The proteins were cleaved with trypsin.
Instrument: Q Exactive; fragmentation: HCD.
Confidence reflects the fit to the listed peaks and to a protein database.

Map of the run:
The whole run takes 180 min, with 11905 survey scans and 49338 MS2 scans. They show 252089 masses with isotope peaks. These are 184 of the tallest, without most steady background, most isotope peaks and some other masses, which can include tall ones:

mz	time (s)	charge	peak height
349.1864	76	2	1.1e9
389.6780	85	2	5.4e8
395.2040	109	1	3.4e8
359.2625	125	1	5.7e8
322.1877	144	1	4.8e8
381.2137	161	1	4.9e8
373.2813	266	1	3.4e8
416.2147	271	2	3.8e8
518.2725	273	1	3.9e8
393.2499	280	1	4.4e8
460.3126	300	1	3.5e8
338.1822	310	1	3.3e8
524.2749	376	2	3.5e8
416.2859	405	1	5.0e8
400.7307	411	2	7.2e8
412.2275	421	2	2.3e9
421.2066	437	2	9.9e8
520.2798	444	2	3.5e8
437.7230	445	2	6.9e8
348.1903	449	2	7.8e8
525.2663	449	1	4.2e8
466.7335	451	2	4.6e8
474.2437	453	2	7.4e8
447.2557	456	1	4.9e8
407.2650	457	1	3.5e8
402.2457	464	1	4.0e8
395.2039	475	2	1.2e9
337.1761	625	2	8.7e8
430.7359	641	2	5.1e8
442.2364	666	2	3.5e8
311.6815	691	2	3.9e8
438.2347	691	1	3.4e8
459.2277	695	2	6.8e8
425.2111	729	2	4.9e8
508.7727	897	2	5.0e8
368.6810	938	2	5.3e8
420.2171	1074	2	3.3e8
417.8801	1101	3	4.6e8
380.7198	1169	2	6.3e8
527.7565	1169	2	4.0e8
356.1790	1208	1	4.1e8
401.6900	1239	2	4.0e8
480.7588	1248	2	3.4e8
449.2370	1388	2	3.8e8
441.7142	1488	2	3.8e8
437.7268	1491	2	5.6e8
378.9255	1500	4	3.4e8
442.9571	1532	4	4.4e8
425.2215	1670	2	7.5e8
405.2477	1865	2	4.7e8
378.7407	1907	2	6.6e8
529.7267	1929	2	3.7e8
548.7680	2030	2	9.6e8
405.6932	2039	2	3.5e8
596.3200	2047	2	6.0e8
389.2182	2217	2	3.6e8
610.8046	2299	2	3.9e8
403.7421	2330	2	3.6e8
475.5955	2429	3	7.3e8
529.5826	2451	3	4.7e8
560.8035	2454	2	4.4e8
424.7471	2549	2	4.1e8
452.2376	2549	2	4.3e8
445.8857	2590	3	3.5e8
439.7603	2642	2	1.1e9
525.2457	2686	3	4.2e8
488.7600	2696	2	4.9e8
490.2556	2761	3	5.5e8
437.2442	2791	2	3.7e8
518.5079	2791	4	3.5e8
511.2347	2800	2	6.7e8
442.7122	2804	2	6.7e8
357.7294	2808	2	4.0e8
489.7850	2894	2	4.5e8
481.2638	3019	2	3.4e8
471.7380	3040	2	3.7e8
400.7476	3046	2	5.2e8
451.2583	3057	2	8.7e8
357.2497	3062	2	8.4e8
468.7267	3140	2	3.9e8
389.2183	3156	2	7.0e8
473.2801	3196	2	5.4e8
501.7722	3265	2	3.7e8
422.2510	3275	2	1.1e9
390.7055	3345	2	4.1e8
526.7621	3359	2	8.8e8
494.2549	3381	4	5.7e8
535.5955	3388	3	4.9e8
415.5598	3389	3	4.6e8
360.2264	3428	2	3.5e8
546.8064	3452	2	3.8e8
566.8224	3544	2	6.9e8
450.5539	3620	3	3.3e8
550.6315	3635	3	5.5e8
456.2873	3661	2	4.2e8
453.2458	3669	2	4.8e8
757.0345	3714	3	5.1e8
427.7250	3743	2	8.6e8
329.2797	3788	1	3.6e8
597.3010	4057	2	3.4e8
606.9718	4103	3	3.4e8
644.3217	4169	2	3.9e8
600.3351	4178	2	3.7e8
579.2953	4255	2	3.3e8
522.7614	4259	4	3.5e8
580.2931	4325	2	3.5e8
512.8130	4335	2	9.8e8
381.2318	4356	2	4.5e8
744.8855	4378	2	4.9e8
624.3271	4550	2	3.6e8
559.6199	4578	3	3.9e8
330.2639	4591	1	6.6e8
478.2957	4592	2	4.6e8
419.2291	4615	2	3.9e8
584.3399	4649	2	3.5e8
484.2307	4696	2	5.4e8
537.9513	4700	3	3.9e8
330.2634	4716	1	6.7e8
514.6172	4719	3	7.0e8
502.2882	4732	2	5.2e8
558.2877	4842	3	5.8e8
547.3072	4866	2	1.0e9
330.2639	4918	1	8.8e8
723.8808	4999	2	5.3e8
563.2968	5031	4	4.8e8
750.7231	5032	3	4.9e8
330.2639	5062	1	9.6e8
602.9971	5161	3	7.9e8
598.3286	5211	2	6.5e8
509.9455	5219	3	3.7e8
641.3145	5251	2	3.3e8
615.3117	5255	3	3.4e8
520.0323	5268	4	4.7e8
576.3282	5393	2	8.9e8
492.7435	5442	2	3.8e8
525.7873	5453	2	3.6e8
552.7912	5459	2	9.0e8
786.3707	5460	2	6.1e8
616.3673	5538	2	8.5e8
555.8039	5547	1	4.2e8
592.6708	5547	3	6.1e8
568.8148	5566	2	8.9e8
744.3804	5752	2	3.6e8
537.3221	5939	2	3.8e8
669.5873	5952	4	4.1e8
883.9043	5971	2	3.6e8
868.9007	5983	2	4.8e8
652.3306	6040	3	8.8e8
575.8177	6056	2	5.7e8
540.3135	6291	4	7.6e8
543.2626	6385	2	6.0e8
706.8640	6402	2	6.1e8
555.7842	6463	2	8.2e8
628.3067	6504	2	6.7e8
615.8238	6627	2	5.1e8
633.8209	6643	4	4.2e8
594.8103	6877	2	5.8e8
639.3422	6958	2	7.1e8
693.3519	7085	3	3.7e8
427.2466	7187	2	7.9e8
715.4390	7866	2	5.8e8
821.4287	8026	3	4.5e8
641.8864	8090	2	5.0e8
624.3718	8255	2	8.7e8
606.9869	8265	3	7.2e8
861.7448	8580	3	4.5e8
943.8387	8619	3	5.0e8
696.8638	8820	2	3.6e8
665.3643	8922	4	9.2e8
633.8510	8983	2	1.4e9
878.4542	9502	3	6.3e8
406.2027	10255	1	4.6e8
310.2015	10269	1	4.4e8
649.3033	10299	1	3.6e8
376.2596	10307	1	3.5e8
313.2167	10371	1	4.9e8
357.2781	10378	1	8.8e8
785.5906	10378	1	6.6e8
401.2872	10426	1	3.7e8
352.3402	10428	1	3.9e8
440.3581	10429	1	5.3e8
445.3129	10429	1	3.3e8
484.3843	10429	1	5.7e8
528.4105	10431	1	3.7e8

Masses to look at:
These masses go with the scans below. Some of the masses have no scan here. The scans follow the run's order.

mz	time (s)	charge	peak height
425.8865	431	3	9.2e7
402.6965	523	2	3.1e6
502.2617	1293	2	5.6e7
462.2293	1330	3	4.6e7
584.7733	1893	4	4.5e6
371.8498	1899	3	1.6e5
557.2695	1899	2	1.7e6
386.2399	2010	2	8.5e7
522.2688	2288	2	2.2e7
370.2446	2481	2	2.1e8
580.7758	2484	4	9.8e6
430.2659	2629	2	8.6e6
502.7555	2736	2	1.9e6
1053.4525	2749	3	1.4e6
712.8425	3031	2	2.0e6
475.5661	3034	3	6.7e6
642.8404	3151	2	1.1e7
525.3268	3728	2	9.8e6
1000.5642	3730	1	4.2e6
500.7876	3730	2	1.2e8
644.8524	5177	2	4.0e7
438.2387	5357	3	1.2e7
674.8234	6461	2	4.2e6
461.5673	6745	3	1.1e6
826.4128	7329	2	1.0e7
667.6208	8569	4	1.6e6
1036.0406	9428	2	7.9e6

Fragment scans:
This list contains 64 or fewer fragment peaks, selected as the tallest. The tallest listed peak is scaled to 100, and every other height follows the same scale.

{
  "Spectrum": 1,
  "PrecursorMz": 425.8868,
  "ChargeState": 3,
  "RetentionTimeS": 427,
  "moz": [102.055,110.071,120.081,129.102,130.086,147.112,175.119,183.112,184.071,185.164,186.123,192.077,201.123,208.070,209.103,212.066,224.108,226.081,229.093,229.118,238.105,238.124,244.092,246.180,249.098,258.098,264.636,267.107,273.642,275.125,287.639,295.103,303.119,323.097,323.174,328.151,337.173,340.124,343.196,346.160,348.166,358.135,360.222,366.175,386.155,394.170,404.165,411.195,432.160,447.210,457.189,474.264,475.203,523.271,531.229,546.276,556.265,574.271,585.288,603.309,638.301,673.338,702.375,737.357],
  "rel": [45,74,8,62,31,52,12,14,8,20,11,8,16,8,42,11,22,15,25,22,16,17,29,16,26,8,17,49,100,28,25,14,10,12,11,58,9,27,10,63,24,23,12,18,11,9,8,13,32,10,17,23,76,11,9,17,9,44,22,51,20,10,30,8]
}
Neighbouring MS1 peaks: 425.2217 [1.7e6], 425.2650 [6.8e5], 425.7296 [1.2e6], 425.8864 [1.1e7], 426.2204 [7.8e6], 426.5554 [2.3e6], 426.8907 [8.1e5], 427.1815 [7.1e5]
What it could be:
  AHHEVVENNVK (confidence 0.99)
Peak identities: immonium E 102.06, immonium H 110.07, y1-H2O 129.10, y1-NH3 130.09, y1 147.11, int(EV-CO) 201.12, b2 209.10, int(EN-H2O) 226.08, int(NN) 229.09, int(EV) 229.12, b4++ 238.11, int(EN) 244.09, y2 246.18, int(HE-H2O) 249.10, int(HE) 267.11, int(HH) 275.13, b5++ 287.64, b3-H2O 328.15, b6++ 337.17, int(ENN-H2O) 340.12, y3-NH3 343.20, b3 346.16, int(HEV-H2O) 348.17, int(ENN) 358.14, y3 360.22, int(HEV) 366.18, int(HHE-H2O) 386.16, int(HHE) 404.17, a4 447.21, b4-H2O 457.19, y4 474.26, b4 475.20, a5 546.28, b5-H2O 556.27, b5 574.27, y5 603.31, b6 673.34, y6 702.38

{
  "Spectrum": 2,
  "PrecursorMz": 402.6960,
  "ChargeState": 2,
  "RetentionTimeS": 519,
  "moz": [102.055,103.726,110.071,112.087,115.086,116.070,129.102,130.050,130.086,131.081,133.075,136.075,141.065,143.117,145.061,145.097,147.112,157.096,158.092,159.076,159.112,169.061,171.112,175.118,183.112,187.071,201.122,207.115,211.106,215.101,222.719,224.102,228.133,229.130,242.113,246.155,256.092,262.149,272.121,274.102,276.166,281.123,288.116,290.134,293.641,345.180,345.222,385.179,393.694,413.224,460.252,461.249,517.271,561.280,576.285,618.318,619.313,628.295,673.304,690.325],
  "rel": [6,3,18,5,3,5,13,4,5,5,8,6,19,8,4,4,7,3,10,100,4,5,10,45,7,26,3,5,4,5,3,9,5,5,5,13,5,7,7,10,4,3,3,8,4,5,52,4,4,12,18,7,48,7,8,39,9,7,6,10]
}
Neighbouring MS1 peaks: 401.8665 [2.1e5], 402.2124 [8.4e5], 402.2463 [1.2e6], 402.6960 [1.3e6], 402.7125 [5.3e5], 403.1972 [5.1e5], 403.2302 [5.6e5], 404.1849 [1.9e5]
What it could be:
  DATGDVAR (confidence 0.99)
Peak identities: immonium R-NH3 112.09, int(VA-CO) 143.12, y1-NH3 158.09, a2 159.08, b2-H2O 169.06, int(VA) 171.11, y1 175.12, b2 187.07, int(DV) 215.10, y2-NH3 229.13, y2 246.16, int(TGD-H2O) 256.09, int(GDV) 272.12, int(TGD) 274.10, b3 288.12, y7++ 345.18, y3 345.22, parent-H2O++ 393.69, y4 460.25, y5 517.27, y6 618.32

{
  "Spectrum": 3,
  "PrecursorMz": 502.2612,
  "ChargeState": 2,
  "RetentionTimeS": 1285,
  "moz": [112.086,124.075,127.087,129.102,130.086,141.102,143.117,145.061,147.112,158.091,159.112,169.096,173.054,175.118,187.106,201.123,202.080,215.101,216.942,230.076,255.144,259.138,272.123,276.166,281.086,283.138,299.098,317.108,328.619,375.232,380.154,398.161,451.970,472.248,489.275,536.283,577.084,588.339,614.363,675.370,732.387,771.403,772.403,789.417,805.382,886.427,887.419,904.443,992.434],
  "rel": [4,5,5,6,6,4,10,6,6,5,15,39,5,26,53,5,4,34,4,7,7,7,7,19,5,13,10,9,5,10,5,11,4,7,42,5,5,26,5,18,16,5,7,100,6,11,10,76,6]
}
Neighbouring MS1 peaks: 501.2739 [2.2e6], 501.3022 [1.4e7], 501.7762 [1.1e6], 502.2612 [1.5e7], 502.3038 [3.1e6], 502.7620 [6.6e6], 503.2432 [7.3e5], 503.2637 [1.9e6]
What it could be:
  VDGGSVNVTR (confidence 0.99)
Peak identities: immonium R-NH3 112.09, int(GS) 145.06, y1-NH3 158.09, int(DG) 173.05, y1 175.12, a2 187.11, int(VT) 201.12, int(GGS) 202.08, b2 215.10, int(DGG) 230.08, y2-NH3 259.14, b3 272.12, y2 276.17, int(DGGS) 317.11, y3 375.23, b5-H2O 398.16, y4-NH3 472.25, y4 489.28, y5 588.34, y6 675.37, y7 732.39, y8-H2O 771.40, y8 789.42, y9-H2O 886.43, y9-NH3 887.42, y9 904.44

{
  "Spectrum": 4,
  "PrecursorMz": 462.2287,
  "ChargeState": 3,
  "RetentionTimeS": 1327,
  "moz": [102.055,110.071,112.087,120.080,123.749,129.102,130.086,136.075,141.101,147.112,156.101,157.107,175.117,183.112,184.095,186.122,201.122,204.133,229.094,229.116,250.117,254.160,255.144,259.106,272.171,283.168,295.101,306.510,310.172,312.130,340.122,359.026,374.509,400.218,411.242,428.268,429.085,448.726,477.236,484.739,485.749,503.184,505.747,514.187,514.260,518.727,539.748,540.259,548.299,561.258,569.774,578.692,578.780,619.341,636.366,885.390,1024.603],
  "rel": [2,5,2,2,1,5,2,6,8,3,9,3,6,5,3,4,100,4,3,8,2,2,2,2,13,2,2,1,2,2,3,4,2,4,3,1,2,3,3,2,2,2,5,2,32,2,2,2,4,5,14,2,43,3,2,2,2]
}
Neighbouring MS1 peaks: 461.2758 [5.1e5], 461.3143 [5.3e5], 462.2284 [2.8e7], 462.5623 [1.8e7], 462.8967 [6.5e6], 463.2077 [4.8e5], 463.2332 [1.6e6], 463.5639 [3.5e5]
What it could be:
  DIEGGNYAHRPR (confidence 0.99)
Peak identities: immonium E 102.06, immonium H 110.07, immonium R-NH3 112.09, immonium Y 136.08, y1-H2O 157.11, y1 175.12, a2 201.12, int(GGN) 229.09, b2 229.12, y2-H2O 254.16, y2-NH3 255.14, y2 272.17, y4++ 283.17, y5-NH3++ 310.17, y6++ 400.22, y3-NH3 411.24, y3 428.27, y7-NH3++ 448.73, y8-NH3++ 477.24, y8++ 485.75, y9-NH3++ 505.75, y9++ 514.26, y4-NH3 548.30, y10-H2O++ 569.77, y10++ 578.78, y5-NH3 619.34, y5 636.37

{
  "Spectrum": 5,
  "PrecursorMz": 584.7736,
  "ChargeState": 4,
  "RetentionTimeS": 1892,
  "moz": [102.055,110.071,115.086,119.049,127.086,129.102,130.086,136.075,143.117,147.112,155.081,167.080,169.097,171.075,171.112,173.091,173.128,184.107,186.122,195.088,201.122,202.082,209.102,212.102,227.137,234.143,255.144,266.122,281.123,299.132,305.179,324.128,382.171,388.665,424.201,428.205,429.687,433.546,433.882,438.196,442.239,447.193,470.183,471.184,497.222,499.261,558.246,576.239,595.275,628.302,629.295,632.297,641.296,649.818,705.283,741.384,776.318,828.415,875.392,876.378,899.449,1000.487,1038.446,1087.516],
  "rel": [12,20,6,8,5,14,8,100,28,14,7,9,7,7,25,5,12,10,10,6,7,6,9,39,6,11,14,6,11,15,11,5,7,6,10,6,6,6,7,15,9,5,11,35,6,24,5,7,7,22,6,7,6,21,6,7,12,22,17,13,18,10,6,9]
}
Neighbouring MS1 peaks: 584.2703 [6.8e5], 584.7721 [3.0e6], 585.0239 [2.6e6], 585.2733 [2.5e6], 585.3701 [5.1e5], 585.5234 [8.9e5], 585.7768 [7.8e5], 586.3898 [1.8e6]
What it could be:
  VAEK(cam)M(ox)NEYPNSTASIEGHASK (confidence 0.75)
Peak identities: immonium E 102.06, immonium H 110.07, y1-H2O 129.10, y1-NH3 130.09, immonium Y 136.08, a2 143.12, y1 147.11, int(TA-H2O) 155.08, b2 171.11, int(TA) 173.09, int(SI-CO) 173.13, int(PN-CO) 184.11, int(GH) 195.09, int(SI) 201.12, int(NS) 202.08, int(HA) 209.10, int(PN) 212.10, y2 234.14, int(GHA) 266.12, int(PNS-H2O) 281.12, int(PNS) 299.13, y3 305.18, int(EGH) 324.13, b7-NH3++ 429.69, y13+++ 433.55, y13+++ isotope 433.88, b7++ 438.20, y4 442.24, y5 499.26, int(PNSTAS) 558.25, int(EK(cam)M(ox)N) 576.24, y6 628.30, b5 632.30, y13-NH3++ 641.30, y13++ 649.82, y7 741.38, y8 828.42, b7 875.39, y9 899.45, y10 1000.49, b8 1038.45, y11 1087.52

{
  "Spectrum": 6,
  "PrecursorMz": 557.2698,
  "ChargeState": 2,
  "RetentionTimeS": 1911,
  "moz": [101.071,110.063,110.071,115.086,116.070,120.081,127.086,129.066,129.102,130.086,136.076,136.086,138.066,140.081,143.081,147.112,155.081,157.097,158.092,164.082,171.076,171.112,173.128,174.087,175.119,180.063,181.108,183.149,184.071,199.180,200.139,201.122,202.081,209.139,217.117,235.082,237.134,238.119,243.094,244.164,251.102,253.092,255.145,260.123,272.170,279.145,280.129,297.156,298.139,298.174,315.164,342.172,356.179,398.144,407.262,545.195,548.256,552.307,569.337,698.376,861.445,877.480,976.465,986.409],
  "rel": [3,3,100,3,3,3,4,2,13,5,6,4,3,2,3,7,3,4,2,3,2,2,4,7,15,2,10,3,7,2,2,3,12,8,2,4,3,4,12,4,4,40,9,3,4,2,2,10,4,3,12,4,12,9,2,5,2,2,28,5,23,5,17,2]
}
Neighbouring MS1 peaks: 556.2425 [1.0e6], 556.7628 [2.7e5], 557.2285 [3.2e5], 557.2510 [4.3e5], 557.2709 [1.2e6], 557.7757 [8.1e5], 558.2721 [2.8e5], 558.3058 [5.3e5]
What it could be:
  HDYEPLSPR (confidence 0.99)
Peak identities: immonium H 110.07, immonium Y 136.08, y1-NH3 158.09, int(LS-CO) 173.13, y1 175.12, int(LS) 201.12, b2-H2O 235.08, b2 253.09, y2-NH3 255.15, y2 272.17, int(PLS) 298.17, y3-NH3 342.17, b3-H2O 398.14, b4 545.20, parent-H2O++ 548.26, y5-NH3 552.31, y5 569.34, y6 698.38, y7 861.45, y8 976.47

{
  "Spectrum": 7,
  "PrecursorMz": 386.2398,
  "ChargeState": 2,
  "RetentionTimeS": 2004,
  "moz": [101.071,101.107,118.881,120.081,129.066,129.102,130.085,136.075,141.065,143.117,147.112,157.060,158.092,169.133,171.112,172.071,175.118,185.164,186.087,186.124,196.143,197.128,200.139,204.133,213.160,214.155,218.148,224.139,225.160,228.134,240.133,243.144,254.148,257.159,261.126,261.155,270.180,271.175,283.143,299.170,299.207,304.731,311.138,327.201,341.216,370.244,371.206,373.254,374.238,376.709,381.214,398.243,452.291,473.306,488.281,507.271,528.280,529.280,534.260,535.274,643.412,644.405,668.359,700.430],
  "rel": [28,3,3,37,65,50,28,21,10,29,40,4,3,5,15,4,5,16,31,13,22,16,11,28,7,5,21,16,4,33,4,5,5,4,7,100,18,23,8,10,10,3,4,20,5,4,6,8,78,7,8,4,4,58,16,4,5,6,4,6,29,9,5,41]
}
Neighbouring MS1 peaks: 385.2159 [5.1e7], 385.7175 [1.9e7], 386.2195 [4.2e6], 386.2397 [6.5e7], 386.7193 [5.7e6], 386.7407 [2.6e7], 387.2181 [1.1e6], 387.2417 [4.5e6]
What it could be:
  AGGLVLGGK (confidence 0.99)
Peak identities: a2 101.07, immonium K 101.11, b2 129.07, y1-H2O 129.10, y1-NH3 130.09, int(GL-CO) 143.12, y1 147.11, a3 158.09, int(GL) 171.11, int(LV-CO) 185.16, b3 186.09, y2-H2O 186.12, y2 204.13, int(LV) 213.16, int(GGL) 228.13, y3-H2O 243.14, y3 261.16, int(GLV) 270.18, a4 271.18, b4 299.17, int(GGLV) 327.20, y4 374.24, y5 473.31, y7 643.41, y8 700.43

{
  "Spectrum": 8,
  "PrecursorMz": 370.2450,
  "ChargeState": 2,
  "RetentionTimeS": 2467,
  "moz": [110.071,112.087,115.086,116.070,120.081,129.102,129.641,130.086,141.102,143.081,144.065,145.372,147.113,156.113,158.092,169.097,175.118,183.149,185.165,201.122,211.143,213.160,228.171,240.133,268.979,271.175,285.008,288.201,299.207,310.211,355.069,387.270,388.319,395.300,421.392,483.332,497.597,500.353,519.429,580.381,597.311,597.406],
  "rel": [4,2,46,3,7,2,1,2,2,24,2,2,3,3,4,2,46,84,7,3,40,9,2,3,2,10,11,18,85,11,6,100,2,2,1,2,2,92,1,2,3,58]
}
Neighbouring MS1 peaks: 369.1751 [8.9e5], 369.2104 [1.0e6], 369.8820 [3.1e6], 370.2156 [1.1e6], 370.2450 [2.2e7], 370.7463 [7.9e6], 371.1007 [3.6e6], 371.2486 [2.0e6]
What it could be:
  AAPLVLR (confidence 0.98)
Peak identities: immonium R-NH3 112.09, a2 115.09, int(AP-CO) 141.10, b2 143.08, y1-NH3 158.09, int(AP) 169.10, y1 175.12, int(PL-CO) 183.15, int(LV-CO) 185.17, int(PL) 211.14, int(LV) 213.16, b3 240.13, y2-NH3 271.18, y2 288.20, y5++ 299.21, int(PLV) 310.21, y3 387.27, y4-NH3 483.33, y4 500.35, y5-NH3 580.38, y5 597.41

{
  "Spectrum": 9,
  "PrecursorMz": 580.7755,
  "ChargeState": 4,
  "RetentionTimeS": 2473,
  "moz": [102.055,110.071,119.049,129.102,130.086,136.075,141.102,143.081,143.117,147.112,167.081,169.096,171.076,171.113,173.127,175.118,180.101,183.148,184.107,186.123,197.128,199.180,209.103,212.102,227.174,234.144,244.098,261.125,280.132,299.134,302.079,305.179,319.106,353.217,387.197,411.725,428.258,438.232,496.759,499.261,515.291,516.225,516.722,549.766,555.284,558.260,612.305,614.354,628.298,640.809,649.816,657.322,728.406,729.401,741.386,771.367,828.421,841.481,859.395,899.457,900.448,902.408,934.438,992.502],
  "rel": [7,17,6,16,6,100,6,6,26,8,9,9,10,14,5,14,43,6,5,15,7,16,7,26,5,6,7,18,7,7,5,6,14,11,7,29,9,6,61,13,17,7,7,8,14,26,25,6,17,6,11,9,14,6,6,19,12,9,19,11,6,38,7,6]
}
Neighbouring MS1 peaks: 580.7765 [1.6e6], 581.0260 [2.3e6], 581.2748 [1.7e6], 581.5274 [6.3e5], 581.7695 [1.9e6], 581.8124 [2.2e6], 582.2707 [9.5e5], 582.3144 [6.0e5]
What it could be:
  VAEK(cam)MNEYPNSTASIEGHASK (confidence 0.65)
  VAEKM(cam)NEYPNSTASIEGHASK (confidence 0.05)
The doubt is over which residue is modified.
Peak identities, assuming the first: immonium E 102.06, immonium H 110.07, y1-H2O 129.10, y1-NH3 130.09, immonium Y 136.08, a2 143.12, y1 147.11, b2 171.11, y2 234.14, int(PNS) 299.13, y3 305.18, y5 499.26, y6 628.30, y13-H2O++ 640.81, y13++ 649.82, y7 741.39, y8 828.42, b7 859.40, y9 899.46, b16-H2O++ 902.41

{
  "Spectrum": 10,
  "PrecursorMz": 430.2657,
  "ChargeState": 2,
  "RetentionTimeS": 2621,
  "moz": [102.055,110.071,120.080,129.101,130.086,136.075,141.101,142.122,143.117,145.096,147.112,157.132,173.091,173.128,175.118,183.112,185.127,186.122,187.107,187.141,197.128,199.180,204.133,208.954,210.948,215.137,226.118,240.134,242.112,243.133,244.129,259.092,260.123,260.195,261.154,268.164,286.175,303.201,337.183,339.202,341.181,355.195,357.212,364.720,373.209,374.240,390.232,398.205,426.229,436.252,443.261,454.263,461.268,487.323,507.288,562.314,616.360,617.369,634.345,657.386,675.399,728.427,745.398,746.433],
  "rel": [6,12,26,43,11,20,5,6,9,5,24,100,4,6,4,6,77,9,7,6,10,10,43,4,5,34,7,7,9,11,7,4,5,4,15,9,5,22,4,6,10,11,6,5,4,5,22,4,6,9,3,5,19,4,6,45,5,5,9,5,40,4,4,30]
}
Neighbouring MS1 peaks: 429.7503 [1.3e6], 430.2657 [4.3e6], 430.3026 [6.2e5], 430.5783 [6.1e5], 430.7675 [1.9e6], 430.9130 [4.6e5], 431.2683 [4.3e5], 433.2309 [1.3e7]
What it could be:
  IALTASVGK (confidence 0.99)
Peak identities: y1-H2O 129.10, y1-NH3 130.09, int(TA-CO) 145.10, y1 147.11, a2 157.13, int(TA) 173.09, b2 185.13, y2-H2O 186.12, y2-NH3 187.11, int(LT-CO) 187.14, int(LT-H2O) 197.13, y2 204.13, int(LT) 215.14, int(SVG-H2O) 226.12, int(TAS-H2O) 242.11, int(SVG) 244.13, int(TAS) 260.12, y3-NH3 286.18, y3 303.20, int(ALTA) 357.21, y8-H2O++ 364.72, y4-NH3 373.21, y4 390.23, y5-H2O 443.26, y5 461.27, y6 562.31, y7-H2O 657.39, y7 675.40, y8-H2O 728.43, y8 746.43

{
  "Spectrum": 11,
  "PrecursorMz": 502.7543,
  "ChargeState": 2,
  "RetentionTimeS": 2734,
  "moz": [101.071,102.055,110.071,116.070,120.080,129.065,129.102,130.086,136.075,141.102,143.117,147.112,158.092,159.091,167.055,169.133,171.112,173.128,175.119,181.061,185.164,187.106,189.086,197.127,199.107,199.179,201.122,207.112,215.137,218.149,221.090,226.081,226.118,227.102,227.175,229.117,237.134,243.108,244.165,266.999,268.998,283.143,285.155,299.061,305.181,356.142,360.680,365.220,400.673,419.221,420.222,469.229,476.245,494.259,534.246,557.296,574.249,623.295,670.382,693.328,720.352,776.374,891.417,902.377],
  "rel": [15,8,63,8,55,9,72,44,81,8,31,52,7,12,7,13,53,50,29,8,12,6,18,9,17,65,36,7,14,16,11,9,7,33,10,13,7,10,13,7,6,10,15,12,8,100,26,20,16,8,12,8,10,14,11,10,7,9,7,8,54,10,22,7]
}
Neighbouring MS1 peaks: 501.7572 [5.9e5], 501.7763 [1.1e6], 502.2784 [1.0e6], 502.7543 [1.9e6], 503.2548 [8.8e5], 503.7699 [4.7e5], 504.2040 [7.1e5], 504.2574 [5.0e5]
What it could be:
  LGNPEEFAK (confidence 0.99)
Peak identities: immonium E 102.06, immonium F 120.08, y1-H2O 129.10, y1-NH3 130.09, a2 143.12, y1 147.11, b2 171.11, y2-NH3 201.12, y2 218.15, b3 285.16, int(PEE) 356.14, y6++ 360.68, y3 365.22, y4-H2O 476.25, y4 494.26, int(PEEFA) 574.25, y5 623.30, y6 720.35, y8 891.42

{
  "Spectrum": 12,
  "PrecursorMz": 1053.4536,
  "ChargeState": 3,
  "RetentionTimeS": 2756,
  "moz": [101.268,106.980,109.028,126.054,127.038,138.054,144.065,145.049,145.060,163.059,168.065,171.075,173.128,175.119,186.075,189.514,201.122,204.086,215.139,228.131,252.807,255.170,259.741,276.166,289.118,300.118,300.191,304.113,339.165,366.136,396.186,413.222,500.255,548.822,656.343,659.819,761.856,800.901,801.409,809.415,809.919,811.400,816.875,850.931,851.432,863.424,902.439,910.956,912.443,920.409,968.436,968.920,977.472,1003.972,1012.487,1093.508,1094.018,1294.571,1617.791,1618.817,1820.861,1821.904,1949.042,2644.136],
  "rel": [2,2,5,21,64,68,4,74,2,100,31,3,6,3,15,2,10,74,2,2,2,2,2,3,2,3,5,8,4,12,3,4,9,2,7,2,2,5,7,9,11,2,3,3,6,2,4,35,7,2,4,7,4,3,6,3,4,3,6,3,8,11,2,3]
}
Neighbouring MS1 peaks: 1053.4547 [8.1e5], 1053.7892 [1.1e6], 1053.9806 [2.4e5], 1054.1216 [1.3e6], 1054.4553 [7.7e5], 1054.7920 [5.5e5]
What it could be:
  SIVLNN(HexNAc2Hex7)GTYGVSHTR (confidence 0.90)
Peak identities: oxonium HexNAc fragment 138.05, oxonium HexNAc fragment 144.07, oxonium HexNAc-2H2O 168.07, a2 173.13, y1 175.12, oxonium HexNAc-H2O 186.08, b2 201.12, oxonium HexNAc 204.09, int(LN) 228.13, y2 276.17, b3 300.19, oxonium HexHexNAc 366.14, y3 413.22, y4 500.26, y6 656.34, y12++ 659.82, y7-H2O 801.41, Y0++ 809.42, Y0++ isotope 809.92, y8-H2O 902.44, Y1++ 910.96, y9 977.47, Y2++ 1012.49, Y3++ 1093.51, Y3++ isotope 1094.02

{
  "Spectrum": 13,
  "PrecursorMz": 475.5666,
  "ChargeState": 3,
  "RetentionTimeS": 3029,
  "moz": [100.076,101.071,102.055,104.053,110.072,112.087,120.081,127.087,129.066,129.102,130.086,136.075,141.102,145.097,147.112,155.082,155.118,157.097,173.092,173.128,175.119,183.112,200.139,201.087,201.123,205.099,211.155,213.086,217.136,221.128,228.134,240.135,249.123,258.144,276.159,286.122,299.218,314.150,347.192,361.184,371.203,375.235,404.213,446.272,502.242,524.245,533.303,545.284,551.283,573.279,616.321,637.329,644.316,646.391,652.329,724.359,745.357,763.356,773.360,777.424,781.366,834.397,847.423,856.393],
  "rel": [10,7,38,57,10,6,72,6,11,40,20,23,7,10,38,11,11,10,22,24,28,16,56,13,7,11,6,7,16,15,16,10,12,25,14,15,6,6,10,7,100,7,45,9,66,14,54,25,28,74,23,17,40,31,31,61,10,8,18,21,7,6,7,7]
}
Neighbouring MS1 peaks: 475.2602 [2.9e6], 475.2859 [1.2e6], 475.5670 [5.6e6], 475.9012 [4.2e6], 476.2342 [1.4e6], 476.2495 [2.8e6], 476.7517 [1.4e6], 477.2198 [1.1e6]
What it could be:
  RVDMAAETFGAEK (confidence 0.99)
Peak identities: int(GA-CO) 101.07, immonium E 102.06, immonium M 104.05, immonium R-NH3 112.09, b2-NH3++ 120.08, int(GA) 129.07, y1-H2O 129.10, y1-NH3 130.09, y1 147.11, int(AE-CO) 173.09, int(AE) 201.09, int(TF-CO) 221.13, int(TF) 249.12, y2-H2O 258.14, b6-NH3++ 314.15, y3 347.19, b3 371.20, y4 404.21, b4 502.24, a5 545.28, y5 551.28, b5 573.28, a6 616.32, b6 644.32, y6 652.33, y7-H2O 763.36, b7 773.36, y7 781.37, y8-H2O 834.40, b8-H2O 856.39

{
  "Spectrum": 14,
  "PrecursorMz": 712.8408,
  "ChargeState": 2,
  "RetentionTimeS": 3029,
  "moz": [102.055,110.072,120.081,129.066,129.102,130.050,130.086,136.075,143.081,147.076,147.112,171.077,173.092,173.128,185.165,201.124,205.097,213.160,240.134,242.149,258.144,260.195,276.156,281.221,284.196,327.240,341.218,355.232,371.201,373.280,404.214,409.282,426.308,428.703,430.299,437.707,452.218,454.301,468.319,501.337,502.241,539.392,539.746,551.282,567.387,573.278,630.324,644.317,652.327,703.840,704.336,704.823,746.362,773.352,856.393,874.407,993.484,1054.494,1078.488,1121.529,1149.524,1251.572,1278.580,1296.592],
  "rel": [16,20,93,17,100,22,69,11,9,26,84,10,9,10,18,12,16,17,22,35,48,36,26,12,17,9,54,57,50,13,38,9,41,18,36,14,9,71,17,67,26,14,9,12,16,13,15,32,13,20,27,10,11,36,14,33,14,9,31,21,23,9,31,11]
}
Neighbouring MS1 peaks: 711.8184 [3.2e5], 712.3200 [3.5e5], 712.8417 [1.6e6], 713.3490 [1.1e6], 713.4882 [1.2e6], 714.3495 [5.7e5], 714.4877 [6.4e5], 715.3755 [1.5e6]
The same neutral mass as scan 13, at another charge and at about the same time. Recurring here: scan 13's b4, b5, b6, b7, y1, y4, y5 and y6.
What it could be:
  RVDMAAETFGAEK (confidence 0.99)
Peak identities: immonium E 102.06, immonium F 120.08, int(GA) 129.07, y1-H2O 129.10, y1-NH3 130.09, int(AA) 143.08, y1 147.11, int(FG) 205.10, y2-H2O 258.14, y2 276.16, b3 371.20, y4 404.21, b8-H2O++ 428.70, b8++ 437.71, b4 502.24, b10++ 539.75, y5 551.28, b5 573.28, b6 644.32, y6 652.33, parent-H2O++ 703.84, parent-NH3++ 704.34, b7 773.35, b8-H2O 856.39, b8 874.41, y10 1054.49, b10 1078.49, a11 1121.53, b11 1149.52, y12-NH3 1251.57, b12 1278.58

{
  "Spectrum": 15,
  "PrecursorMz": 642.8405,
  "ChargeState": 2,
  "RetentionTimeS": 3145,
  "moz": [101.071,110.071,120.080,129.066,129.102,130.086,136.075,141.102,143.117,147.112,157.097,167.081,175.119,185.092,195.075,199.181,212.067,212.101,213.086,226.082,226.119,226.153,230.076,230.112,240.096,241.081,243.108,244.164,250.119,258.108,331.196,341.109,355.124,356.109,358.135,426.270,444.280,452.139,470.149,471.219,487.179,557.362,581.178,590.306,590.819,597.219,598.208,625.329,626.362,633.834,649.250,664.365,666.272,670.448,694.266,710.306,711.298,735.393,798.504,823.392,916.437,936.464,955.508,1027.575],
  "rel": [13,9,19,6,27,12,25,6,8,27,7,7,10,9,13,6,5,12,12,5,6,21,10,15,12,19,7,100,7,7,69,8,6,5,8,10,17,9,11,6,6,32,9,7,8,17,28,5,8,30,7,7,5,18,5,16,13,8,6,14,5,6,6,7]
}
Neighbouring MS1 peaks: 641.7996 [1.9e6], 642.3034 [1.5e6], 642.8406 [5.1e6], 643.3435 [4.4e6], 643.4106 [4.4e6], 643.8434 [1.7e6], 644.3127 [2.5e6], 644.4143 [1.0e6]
What it could be:
  QEDNQLILSPK (confidence 0.99)
Peak identities: a1 101.07, y1-H2O 129.10, y1-NH3 130.09, y1 147.11, int(SP-CO) 157.10, int(SP-H2O) 167.08, int(SP) 185.09, y2-H2O 226.15, int(DN) 230.08, a2 230.11, b2-H2O 240.10, b2-NH3 241.08, int(NQ) 243.11, y2 244.16, b2 258.11, y3 331.20, b3-H2O 355.12, b3-NH3 356.11, int(DNQ) 358.14, y4-H2O 426.27, y4 444.28, b4-NH3 470.15, int(DNQL) 471.22, b4 487.18, y5 557.36, b5-H2O 597.22, b5-NH3 598.21, parent-H2O++ 633.83, y6 670.45, b6-H2O 710.31, b6-NH3 711.30, y7 798.50, b7-H2O 823.39, y9 1027.58

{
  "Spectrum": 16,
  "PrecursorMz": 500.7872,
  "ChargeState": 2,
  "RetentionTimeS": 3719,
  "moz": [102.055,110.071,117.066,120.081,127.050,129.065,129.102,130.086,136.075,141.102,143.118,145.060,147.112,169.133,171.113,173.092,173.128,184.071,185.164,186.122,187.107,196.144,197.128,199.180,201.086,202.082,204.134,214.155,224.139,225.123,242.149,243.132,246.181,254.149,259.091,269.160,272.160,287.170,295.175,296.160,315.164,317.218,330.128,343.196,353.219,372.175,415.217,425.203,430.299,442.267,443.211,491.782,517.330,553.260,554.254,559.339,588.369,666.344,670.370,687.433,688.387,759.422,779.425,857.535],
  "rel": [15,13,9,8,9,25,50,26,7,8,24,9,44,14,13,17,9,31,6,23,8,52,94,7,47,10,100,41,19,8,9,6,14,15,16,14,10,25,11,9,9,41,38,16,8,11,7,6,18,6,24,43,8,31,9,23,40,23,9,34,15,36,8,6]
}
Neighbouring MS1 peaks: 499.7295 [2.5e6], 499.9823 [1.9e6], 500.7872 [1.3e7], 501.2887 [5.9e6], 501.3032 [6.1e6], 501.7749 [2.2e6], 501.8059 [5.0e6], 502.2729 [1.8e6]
What it could be:
  QIAEELIGK (confidence 0.99)
Peak identities: immonium E 102.06, y1-H2O 129.10, y1-NH3 130.09, y1 147.11, y2-H2O 186.12, y2-NH3 187.11, y2 204.13, a2 214.16, b2-H2O 224.14, b2-NH3 225.12, b2 242.15, b3-H2O 295.18, b3-NH3 296.16, y3 317.22, int(AEE) 330.13, int(EEL) 372.18, b4-NH3 425.20, y4 430.30, int(IAEE) 443.21, parent-H2O++ 491.78, b5-H2O 553.26, y5 559.34, b6-H2O 666.34, y6-H2O 670.37, y6 688.39, y7 759.42, b7-H2O 779.43

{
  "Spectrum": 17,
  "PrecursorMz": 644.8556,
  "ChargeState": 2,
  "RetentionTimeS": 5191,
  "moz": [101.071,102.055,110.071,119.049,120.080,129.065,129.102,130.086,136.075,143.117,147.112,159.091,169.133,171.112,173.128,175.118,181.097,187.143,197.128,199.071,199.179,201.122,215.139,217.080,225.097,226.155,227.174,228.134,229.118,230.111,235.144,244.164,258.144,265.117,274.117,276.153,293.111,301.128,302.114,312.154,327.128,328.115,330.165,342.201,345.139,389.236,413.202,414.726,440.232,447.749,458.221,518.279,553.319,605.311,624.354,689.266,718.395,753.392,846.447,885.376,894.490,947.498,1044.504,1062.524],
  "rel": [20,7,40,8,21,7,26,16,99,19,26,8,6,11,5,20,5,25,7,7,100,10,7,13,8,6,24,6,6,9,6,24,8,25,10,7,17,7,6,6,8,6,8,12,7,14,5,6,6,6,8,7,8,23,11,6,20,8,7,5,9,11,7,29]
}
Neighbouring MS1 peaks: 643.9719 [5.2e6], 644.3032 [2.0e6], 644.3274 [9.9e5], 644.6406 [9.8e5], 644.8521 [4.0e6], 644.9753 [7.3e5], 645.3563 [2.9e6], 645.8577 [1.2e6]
What it could be:
  LLDTQISELEK (confidence 0.99)
Peak identities: immonium Q 101.07, immonium E 102.06, y1-H2O 129.10, y1-NH3 130.09, y1 147.11, a2 199.18, b2 227.17, y2-H2O 258.14, y2 276.15, int(LDT-H2O) 312.15, int(DTQ-H2O) 327.13, int(LDT) 330.17, b3 342.20, int(DTQ) 345.14, y3 389.24, y7-H2O++ 414.73, int(LDTQ) 458.22, y4 518.28, y5 605.31, y6 718.40, y7 846.45, y8 947.50, y9 1062.52

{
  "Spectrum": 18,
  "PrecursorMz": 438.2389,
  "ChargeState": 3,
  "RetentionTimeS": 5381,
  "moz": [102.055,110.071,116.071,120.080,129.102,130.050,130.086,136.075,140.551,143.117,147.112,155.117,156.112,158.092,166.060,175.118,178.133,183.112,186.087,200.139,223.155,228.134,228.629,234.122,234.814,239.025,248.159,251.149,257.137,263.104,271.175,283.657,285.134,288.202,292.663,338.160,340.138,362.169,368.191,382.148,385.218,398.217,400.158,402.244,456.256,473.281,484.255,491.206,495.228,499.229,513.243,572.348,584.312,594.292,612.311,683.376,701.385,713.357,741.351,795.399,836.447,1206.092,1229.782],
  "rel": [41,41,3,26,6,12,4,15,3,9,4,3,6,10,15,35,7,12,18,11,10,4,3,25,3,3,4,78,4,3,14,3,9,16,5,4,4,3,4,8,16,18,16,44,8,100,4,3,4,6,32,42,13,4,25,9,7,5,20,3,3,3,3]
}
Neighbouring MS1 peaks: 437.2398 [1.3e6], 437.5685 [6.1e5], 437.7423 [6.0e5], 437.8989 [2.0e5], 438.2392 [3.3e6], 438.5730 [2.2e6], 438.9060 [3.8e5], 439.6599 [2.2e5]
What it could be:
  LHFDVEVANIR (confidence 0.99)
Peak identities: immonium E 102.06, immonium H 110.07, immonium F 120.08, y1-NH3 158.09, y1 175.12, int(AN) 186.09, int(NI-CO) 200.14, a2 223.16, int(NI) 228.13, y4-NH3++ 228.63, b2 251.15, int(HF-CO) 257.14, int(FD) 263.10, y2-NH3 271.18, int(HF) 285.13, y2 288.20, int(FDV) 362.17, y3-NH3 385.22, b3 398.22, int(HFD) 400.16, y3 402.24, y4-NH3 456.26, y4 473.28, b4-H2O 495.23, int(HFDV) 499.23, b4 513.24, y5 572.35, a5 584.31, b5 612.31, y6-H2O 683.38, y6 701.39, a6 713.36, b6 741.35

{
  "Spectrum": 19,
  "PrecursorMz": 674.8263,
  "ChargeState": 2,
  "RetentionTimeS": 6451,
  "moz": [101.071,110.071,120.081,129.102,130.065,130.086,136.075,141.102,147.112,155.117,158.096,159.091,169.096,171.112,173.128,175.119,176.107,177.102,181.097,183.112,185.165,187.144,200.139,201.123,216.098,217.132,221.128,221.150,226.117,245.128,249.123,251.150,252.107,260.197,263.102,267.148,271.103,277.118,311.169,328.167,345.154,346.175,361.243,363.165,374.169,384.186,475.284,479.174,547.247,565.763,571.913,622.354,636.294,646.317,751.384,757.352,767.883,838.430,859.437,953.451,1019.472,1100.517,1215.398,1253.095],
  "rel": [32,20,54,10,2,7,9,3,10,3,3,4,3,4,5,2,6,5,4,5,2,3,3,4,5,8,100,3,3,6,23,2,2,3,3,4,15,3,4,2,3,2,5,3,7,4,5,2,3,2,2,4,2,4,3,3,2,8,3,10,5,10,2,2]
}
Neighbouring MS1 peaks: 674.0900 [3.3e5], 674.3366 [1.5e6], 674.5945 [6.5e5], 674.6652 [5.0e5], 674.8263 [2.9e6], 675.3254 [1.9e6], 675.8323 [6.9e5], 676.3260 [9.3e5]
What it could be:
  TFFDSEFNTIK (confidence 0.99)
Peak identities: immonium F 120.08, y1-H2O 129.10, y1-NH3 130.09, y1 147.11, int(NT) 216.10, a2 221.13, b2 249.12, y2 260.20, int(FD) 263.10, int(EF) 277.12, int(FNT-H2O) 345.15, y3 361.24, int(FNT) 363.17, y4 475.28, int(FDSE) 479.17, y5 622.35, y6 751.38, y7 838.43, y8 953.45, y9 1100.52

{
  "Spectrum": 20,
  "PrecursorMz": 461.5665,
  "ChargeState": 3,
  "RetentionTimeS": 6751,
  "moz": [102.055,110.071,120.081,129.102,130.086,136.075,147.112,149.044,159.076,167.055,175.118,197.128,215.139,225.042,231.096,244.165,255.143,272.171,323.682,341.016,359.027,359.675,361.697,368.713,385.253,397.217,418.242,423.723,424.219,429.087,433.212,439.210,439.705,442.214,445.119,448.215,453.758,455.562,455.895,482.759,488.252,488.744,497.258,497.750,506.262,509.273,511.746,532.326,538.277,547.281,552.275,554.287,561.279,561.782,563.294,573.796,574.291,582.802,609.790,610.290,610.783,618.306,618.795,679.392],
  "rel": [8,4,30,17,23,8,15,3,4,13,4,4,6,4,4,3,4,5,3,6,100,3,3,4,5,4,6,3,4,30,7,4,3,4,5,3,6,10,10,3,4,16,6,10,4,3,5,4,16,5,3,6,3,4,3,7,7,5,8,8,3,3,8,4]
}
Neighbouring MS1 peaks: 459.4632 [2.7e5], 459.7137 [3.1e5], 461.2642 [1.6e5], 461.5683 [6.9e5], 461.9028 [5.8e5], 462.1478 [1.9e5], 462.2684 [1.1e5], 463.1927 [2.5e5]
What it could be: unidentified

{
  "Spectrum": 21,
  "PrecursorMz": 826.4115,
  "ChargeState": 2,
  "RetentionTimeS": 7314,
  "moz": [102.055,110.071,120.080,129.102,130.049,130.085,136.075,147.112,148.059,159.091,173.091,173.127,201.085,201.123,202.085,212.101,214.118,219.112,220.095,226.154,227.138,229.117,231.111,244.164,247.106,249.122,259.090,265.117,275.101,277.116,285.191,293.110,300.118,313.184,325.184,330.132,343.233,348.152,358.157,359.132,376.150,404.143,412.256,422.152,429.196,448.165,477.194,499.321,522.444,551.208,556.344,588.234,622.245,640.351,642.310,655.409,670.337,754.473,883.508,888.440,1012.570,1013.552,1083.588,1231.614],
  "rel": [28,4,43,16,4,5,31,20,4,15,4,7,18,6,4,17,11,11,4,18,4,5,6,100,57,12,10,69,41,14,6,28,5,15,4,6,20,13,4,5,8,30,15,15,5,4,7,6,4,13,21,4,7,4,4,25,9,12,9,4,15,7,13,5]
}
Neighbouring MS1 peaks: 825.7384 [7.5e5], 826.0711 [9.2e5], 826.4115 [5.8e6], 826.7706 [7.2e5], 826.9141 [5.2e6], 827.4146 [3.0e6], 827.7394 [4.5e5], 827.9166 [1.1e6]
What it could be:
  EYEFAEEVVGGVVPK (confidence 0.99)
Peak identities: a1 102.06, immonium F 120.08, y1-H2O 129.10, y1-NH3 130.09, immonium Y 136.08, y1 147.11, int(AE-CO) 173.09, int(AE) 201.09, int(EV-CO) 201.12, int(VGG) 214.12, int(FA) 219.11, y2-H2O 226.15, y2-NH3 227.14, int(EV) 229.12, y2 244.16, int(EF-CO) 249.12, int(EE) 259.09, a2 265.12, b2-H2O 275.10, int(EF) 277.12, b2 293.11, int(VVGG) 313.18, y3 343.23, int(EFA) 348.15, int(EEV) 358.16, b3-H2O 404.14, b3 422.15, int(AEEV) 429.20, int(EFAE) 477.19, y5 499.32, b4-H2O 551.21, y6 556.34, b5-H2O 622.25, y7 655.41, y8 754.47, y9 883.51, y10 1012.57, y11 1083.59

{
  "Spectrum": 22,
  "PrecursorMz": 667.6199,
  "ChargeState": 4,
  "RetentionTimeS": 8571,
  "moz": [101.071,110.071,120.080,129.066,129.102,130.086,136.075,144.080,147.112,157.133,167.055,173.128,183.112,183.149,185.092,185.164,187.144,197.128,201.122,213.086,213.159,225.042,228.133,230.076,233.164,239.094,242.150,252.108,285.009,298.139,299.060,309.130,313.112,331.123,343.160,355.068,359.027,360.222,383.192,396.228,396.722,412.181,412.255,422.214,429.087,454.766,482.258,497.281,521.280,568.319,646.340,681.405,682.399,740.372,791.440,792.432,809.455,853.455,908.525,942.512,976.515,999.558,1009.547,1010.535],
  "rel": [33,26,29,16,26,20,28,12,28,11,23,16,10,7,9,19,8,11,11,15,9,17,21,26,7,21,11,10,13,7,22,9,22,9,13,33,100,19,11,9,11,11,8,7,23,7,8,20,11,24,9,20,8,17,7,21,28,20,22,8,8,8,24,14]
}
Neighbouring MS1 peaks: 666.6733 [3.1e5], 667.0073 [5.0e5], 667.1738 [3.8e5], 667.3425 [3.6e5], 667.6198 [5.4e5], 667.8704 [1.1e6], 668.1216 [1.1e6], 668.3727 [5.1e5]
What it could be:
  GALNDTVIGNHVIIDNLVQIAHNVK (confidence 0.45)
  GAINDTVIGNHVIIDNLVQIAHNVK (confidence 0.45)
Mass alone cannot separate the I and L versions.
Peak identities, assuming the first: a2 101.07, immonium H 110.07, b2 129.07, y1-H2O 129.10, y1-NH3 130.09, y1 147.11, b3 242.15, int(GNH) 309.13, int(NDT-H2O) 313.11, int(NDT) 331.12, int(LND) 343.16, y3 360.22, y7-NH3++ 396.72, int(VQIA) 412.26, int(IGNH) 422.21, y8++ 454.77, y4 497.28, y5 568.32, y6 681.41, y12++ 682.40, y7-NH3 792.43, y7 809.46, y8 908.53, y17++ 942.51

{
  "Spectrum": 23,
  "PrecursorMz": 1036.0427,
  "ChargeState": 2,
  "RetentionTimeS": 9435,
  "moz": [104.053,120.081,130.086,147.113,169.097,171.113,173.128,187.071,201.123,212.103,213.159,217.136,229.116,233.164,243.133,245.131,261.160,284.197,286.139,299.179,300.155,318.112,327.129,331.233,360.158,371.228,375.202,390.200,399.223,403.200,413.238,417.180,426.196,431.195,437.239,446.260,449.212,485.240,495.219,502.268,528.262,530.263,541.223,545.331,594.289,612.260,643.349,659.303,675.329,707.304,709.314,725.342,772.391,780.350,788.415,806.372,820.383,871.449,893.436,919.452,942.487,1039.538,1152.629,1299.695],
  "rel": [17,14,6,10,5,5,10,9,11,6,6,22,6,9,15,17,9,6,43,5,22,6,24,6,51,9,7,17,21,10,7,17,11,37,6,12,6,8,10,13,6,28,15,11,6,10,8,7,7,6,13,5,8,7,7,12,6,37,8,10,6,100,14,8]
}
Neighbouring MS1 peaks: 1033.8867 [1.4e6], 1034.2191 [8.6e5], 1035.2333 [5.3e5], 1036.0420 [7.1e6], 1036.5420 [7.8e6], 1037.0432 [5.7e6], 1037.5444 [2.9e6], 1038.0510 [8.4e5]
What it could be:
  MLDAVIEFLPAPNDVDAIK (confidence 0.99)
Peak identities: immonium M 104.05, immonium F 120.08, y1-NH3 130.09, y1 147.11, int(PA) 169.10, int(AV) 171.11, int(DA) 187.07, int(LD-CO) 201.12, int(PN) 212.10, int(VI) 213.16, a2 217.14, int(LD) 229.12, int(FL-CO) 233.16, int(IE) 243.13, b2 245.13, int(FL) 261.16, int(AVI) 284.20, int(DAV) 286.14, int(LDA) 300.16, int(PND) 327.13, y3 331.23, b3 360.16, int(IEF) 390.20, int(LDAV) 399.22, a4 403.20, int(AVIE) 413.24, int(PNDV) 426.20, b4 431.20, y4 446.26, int(PAPND) 495.22, a5 502.27, b5 530.26, int(PNDVD) 541.22, y5 545.33, int(PAPNDV) 594.29, int(PNDVDA) 612.26, b6 643.35, b7 772.39, y8 871.45, b8 919.45, y9 942.49, y10 1039.54, y11 1152.63, y12 1299.70

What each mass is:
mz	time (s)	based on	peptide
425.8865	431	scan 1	AHHEVVENNVK
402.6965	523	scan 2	DATGDVAR
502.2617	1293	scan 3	VDGGSVNVTR
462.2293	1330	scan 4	DIEGGNYAHRPR
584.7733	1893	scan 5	VAEK(cam)M(ox)NEYPNSTASIEGHASK (uncertain)
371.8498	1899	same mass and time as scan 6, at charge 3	HDYEPLSPR
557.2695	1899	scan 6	HDYEPLSPR
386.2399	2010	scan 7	AGGLVLGGK
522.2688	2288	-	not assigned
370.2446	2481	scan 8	AAPLVLR
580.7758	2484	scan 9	VAEK(cam)MNEYPNSTASIEGHASK (uncertain)
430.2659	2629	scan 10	IALTASVGK
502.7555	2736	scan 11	LGNPEEFAK
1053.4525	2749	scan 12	SIVLNN(HexNAc2Hex7)GTYGVSHTR
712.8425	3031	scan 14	RVDMAAETFGAEK
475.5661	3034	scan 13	RVDMAAETFGAEK
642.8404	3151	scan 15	QEDNQLILSPK
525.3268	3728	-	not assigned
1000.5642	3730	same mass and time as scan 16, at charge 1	QIAEELIGK
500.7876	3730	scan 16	QIAEELIGK
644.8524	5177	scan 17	LLDTQISELEK
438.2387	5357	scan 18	LHFDVEVANIR
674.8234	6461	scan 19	TFFDSEFNTIK
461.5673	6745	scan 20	not assigned
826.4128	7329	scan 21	EYEFAEEVVGGVVPK
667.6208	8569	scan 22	GALNDTVIGNHVIIDNLVQIAHNVK (I or L uncertain)
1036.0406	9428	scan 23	MLDAVIEFLPAPNDVDAIK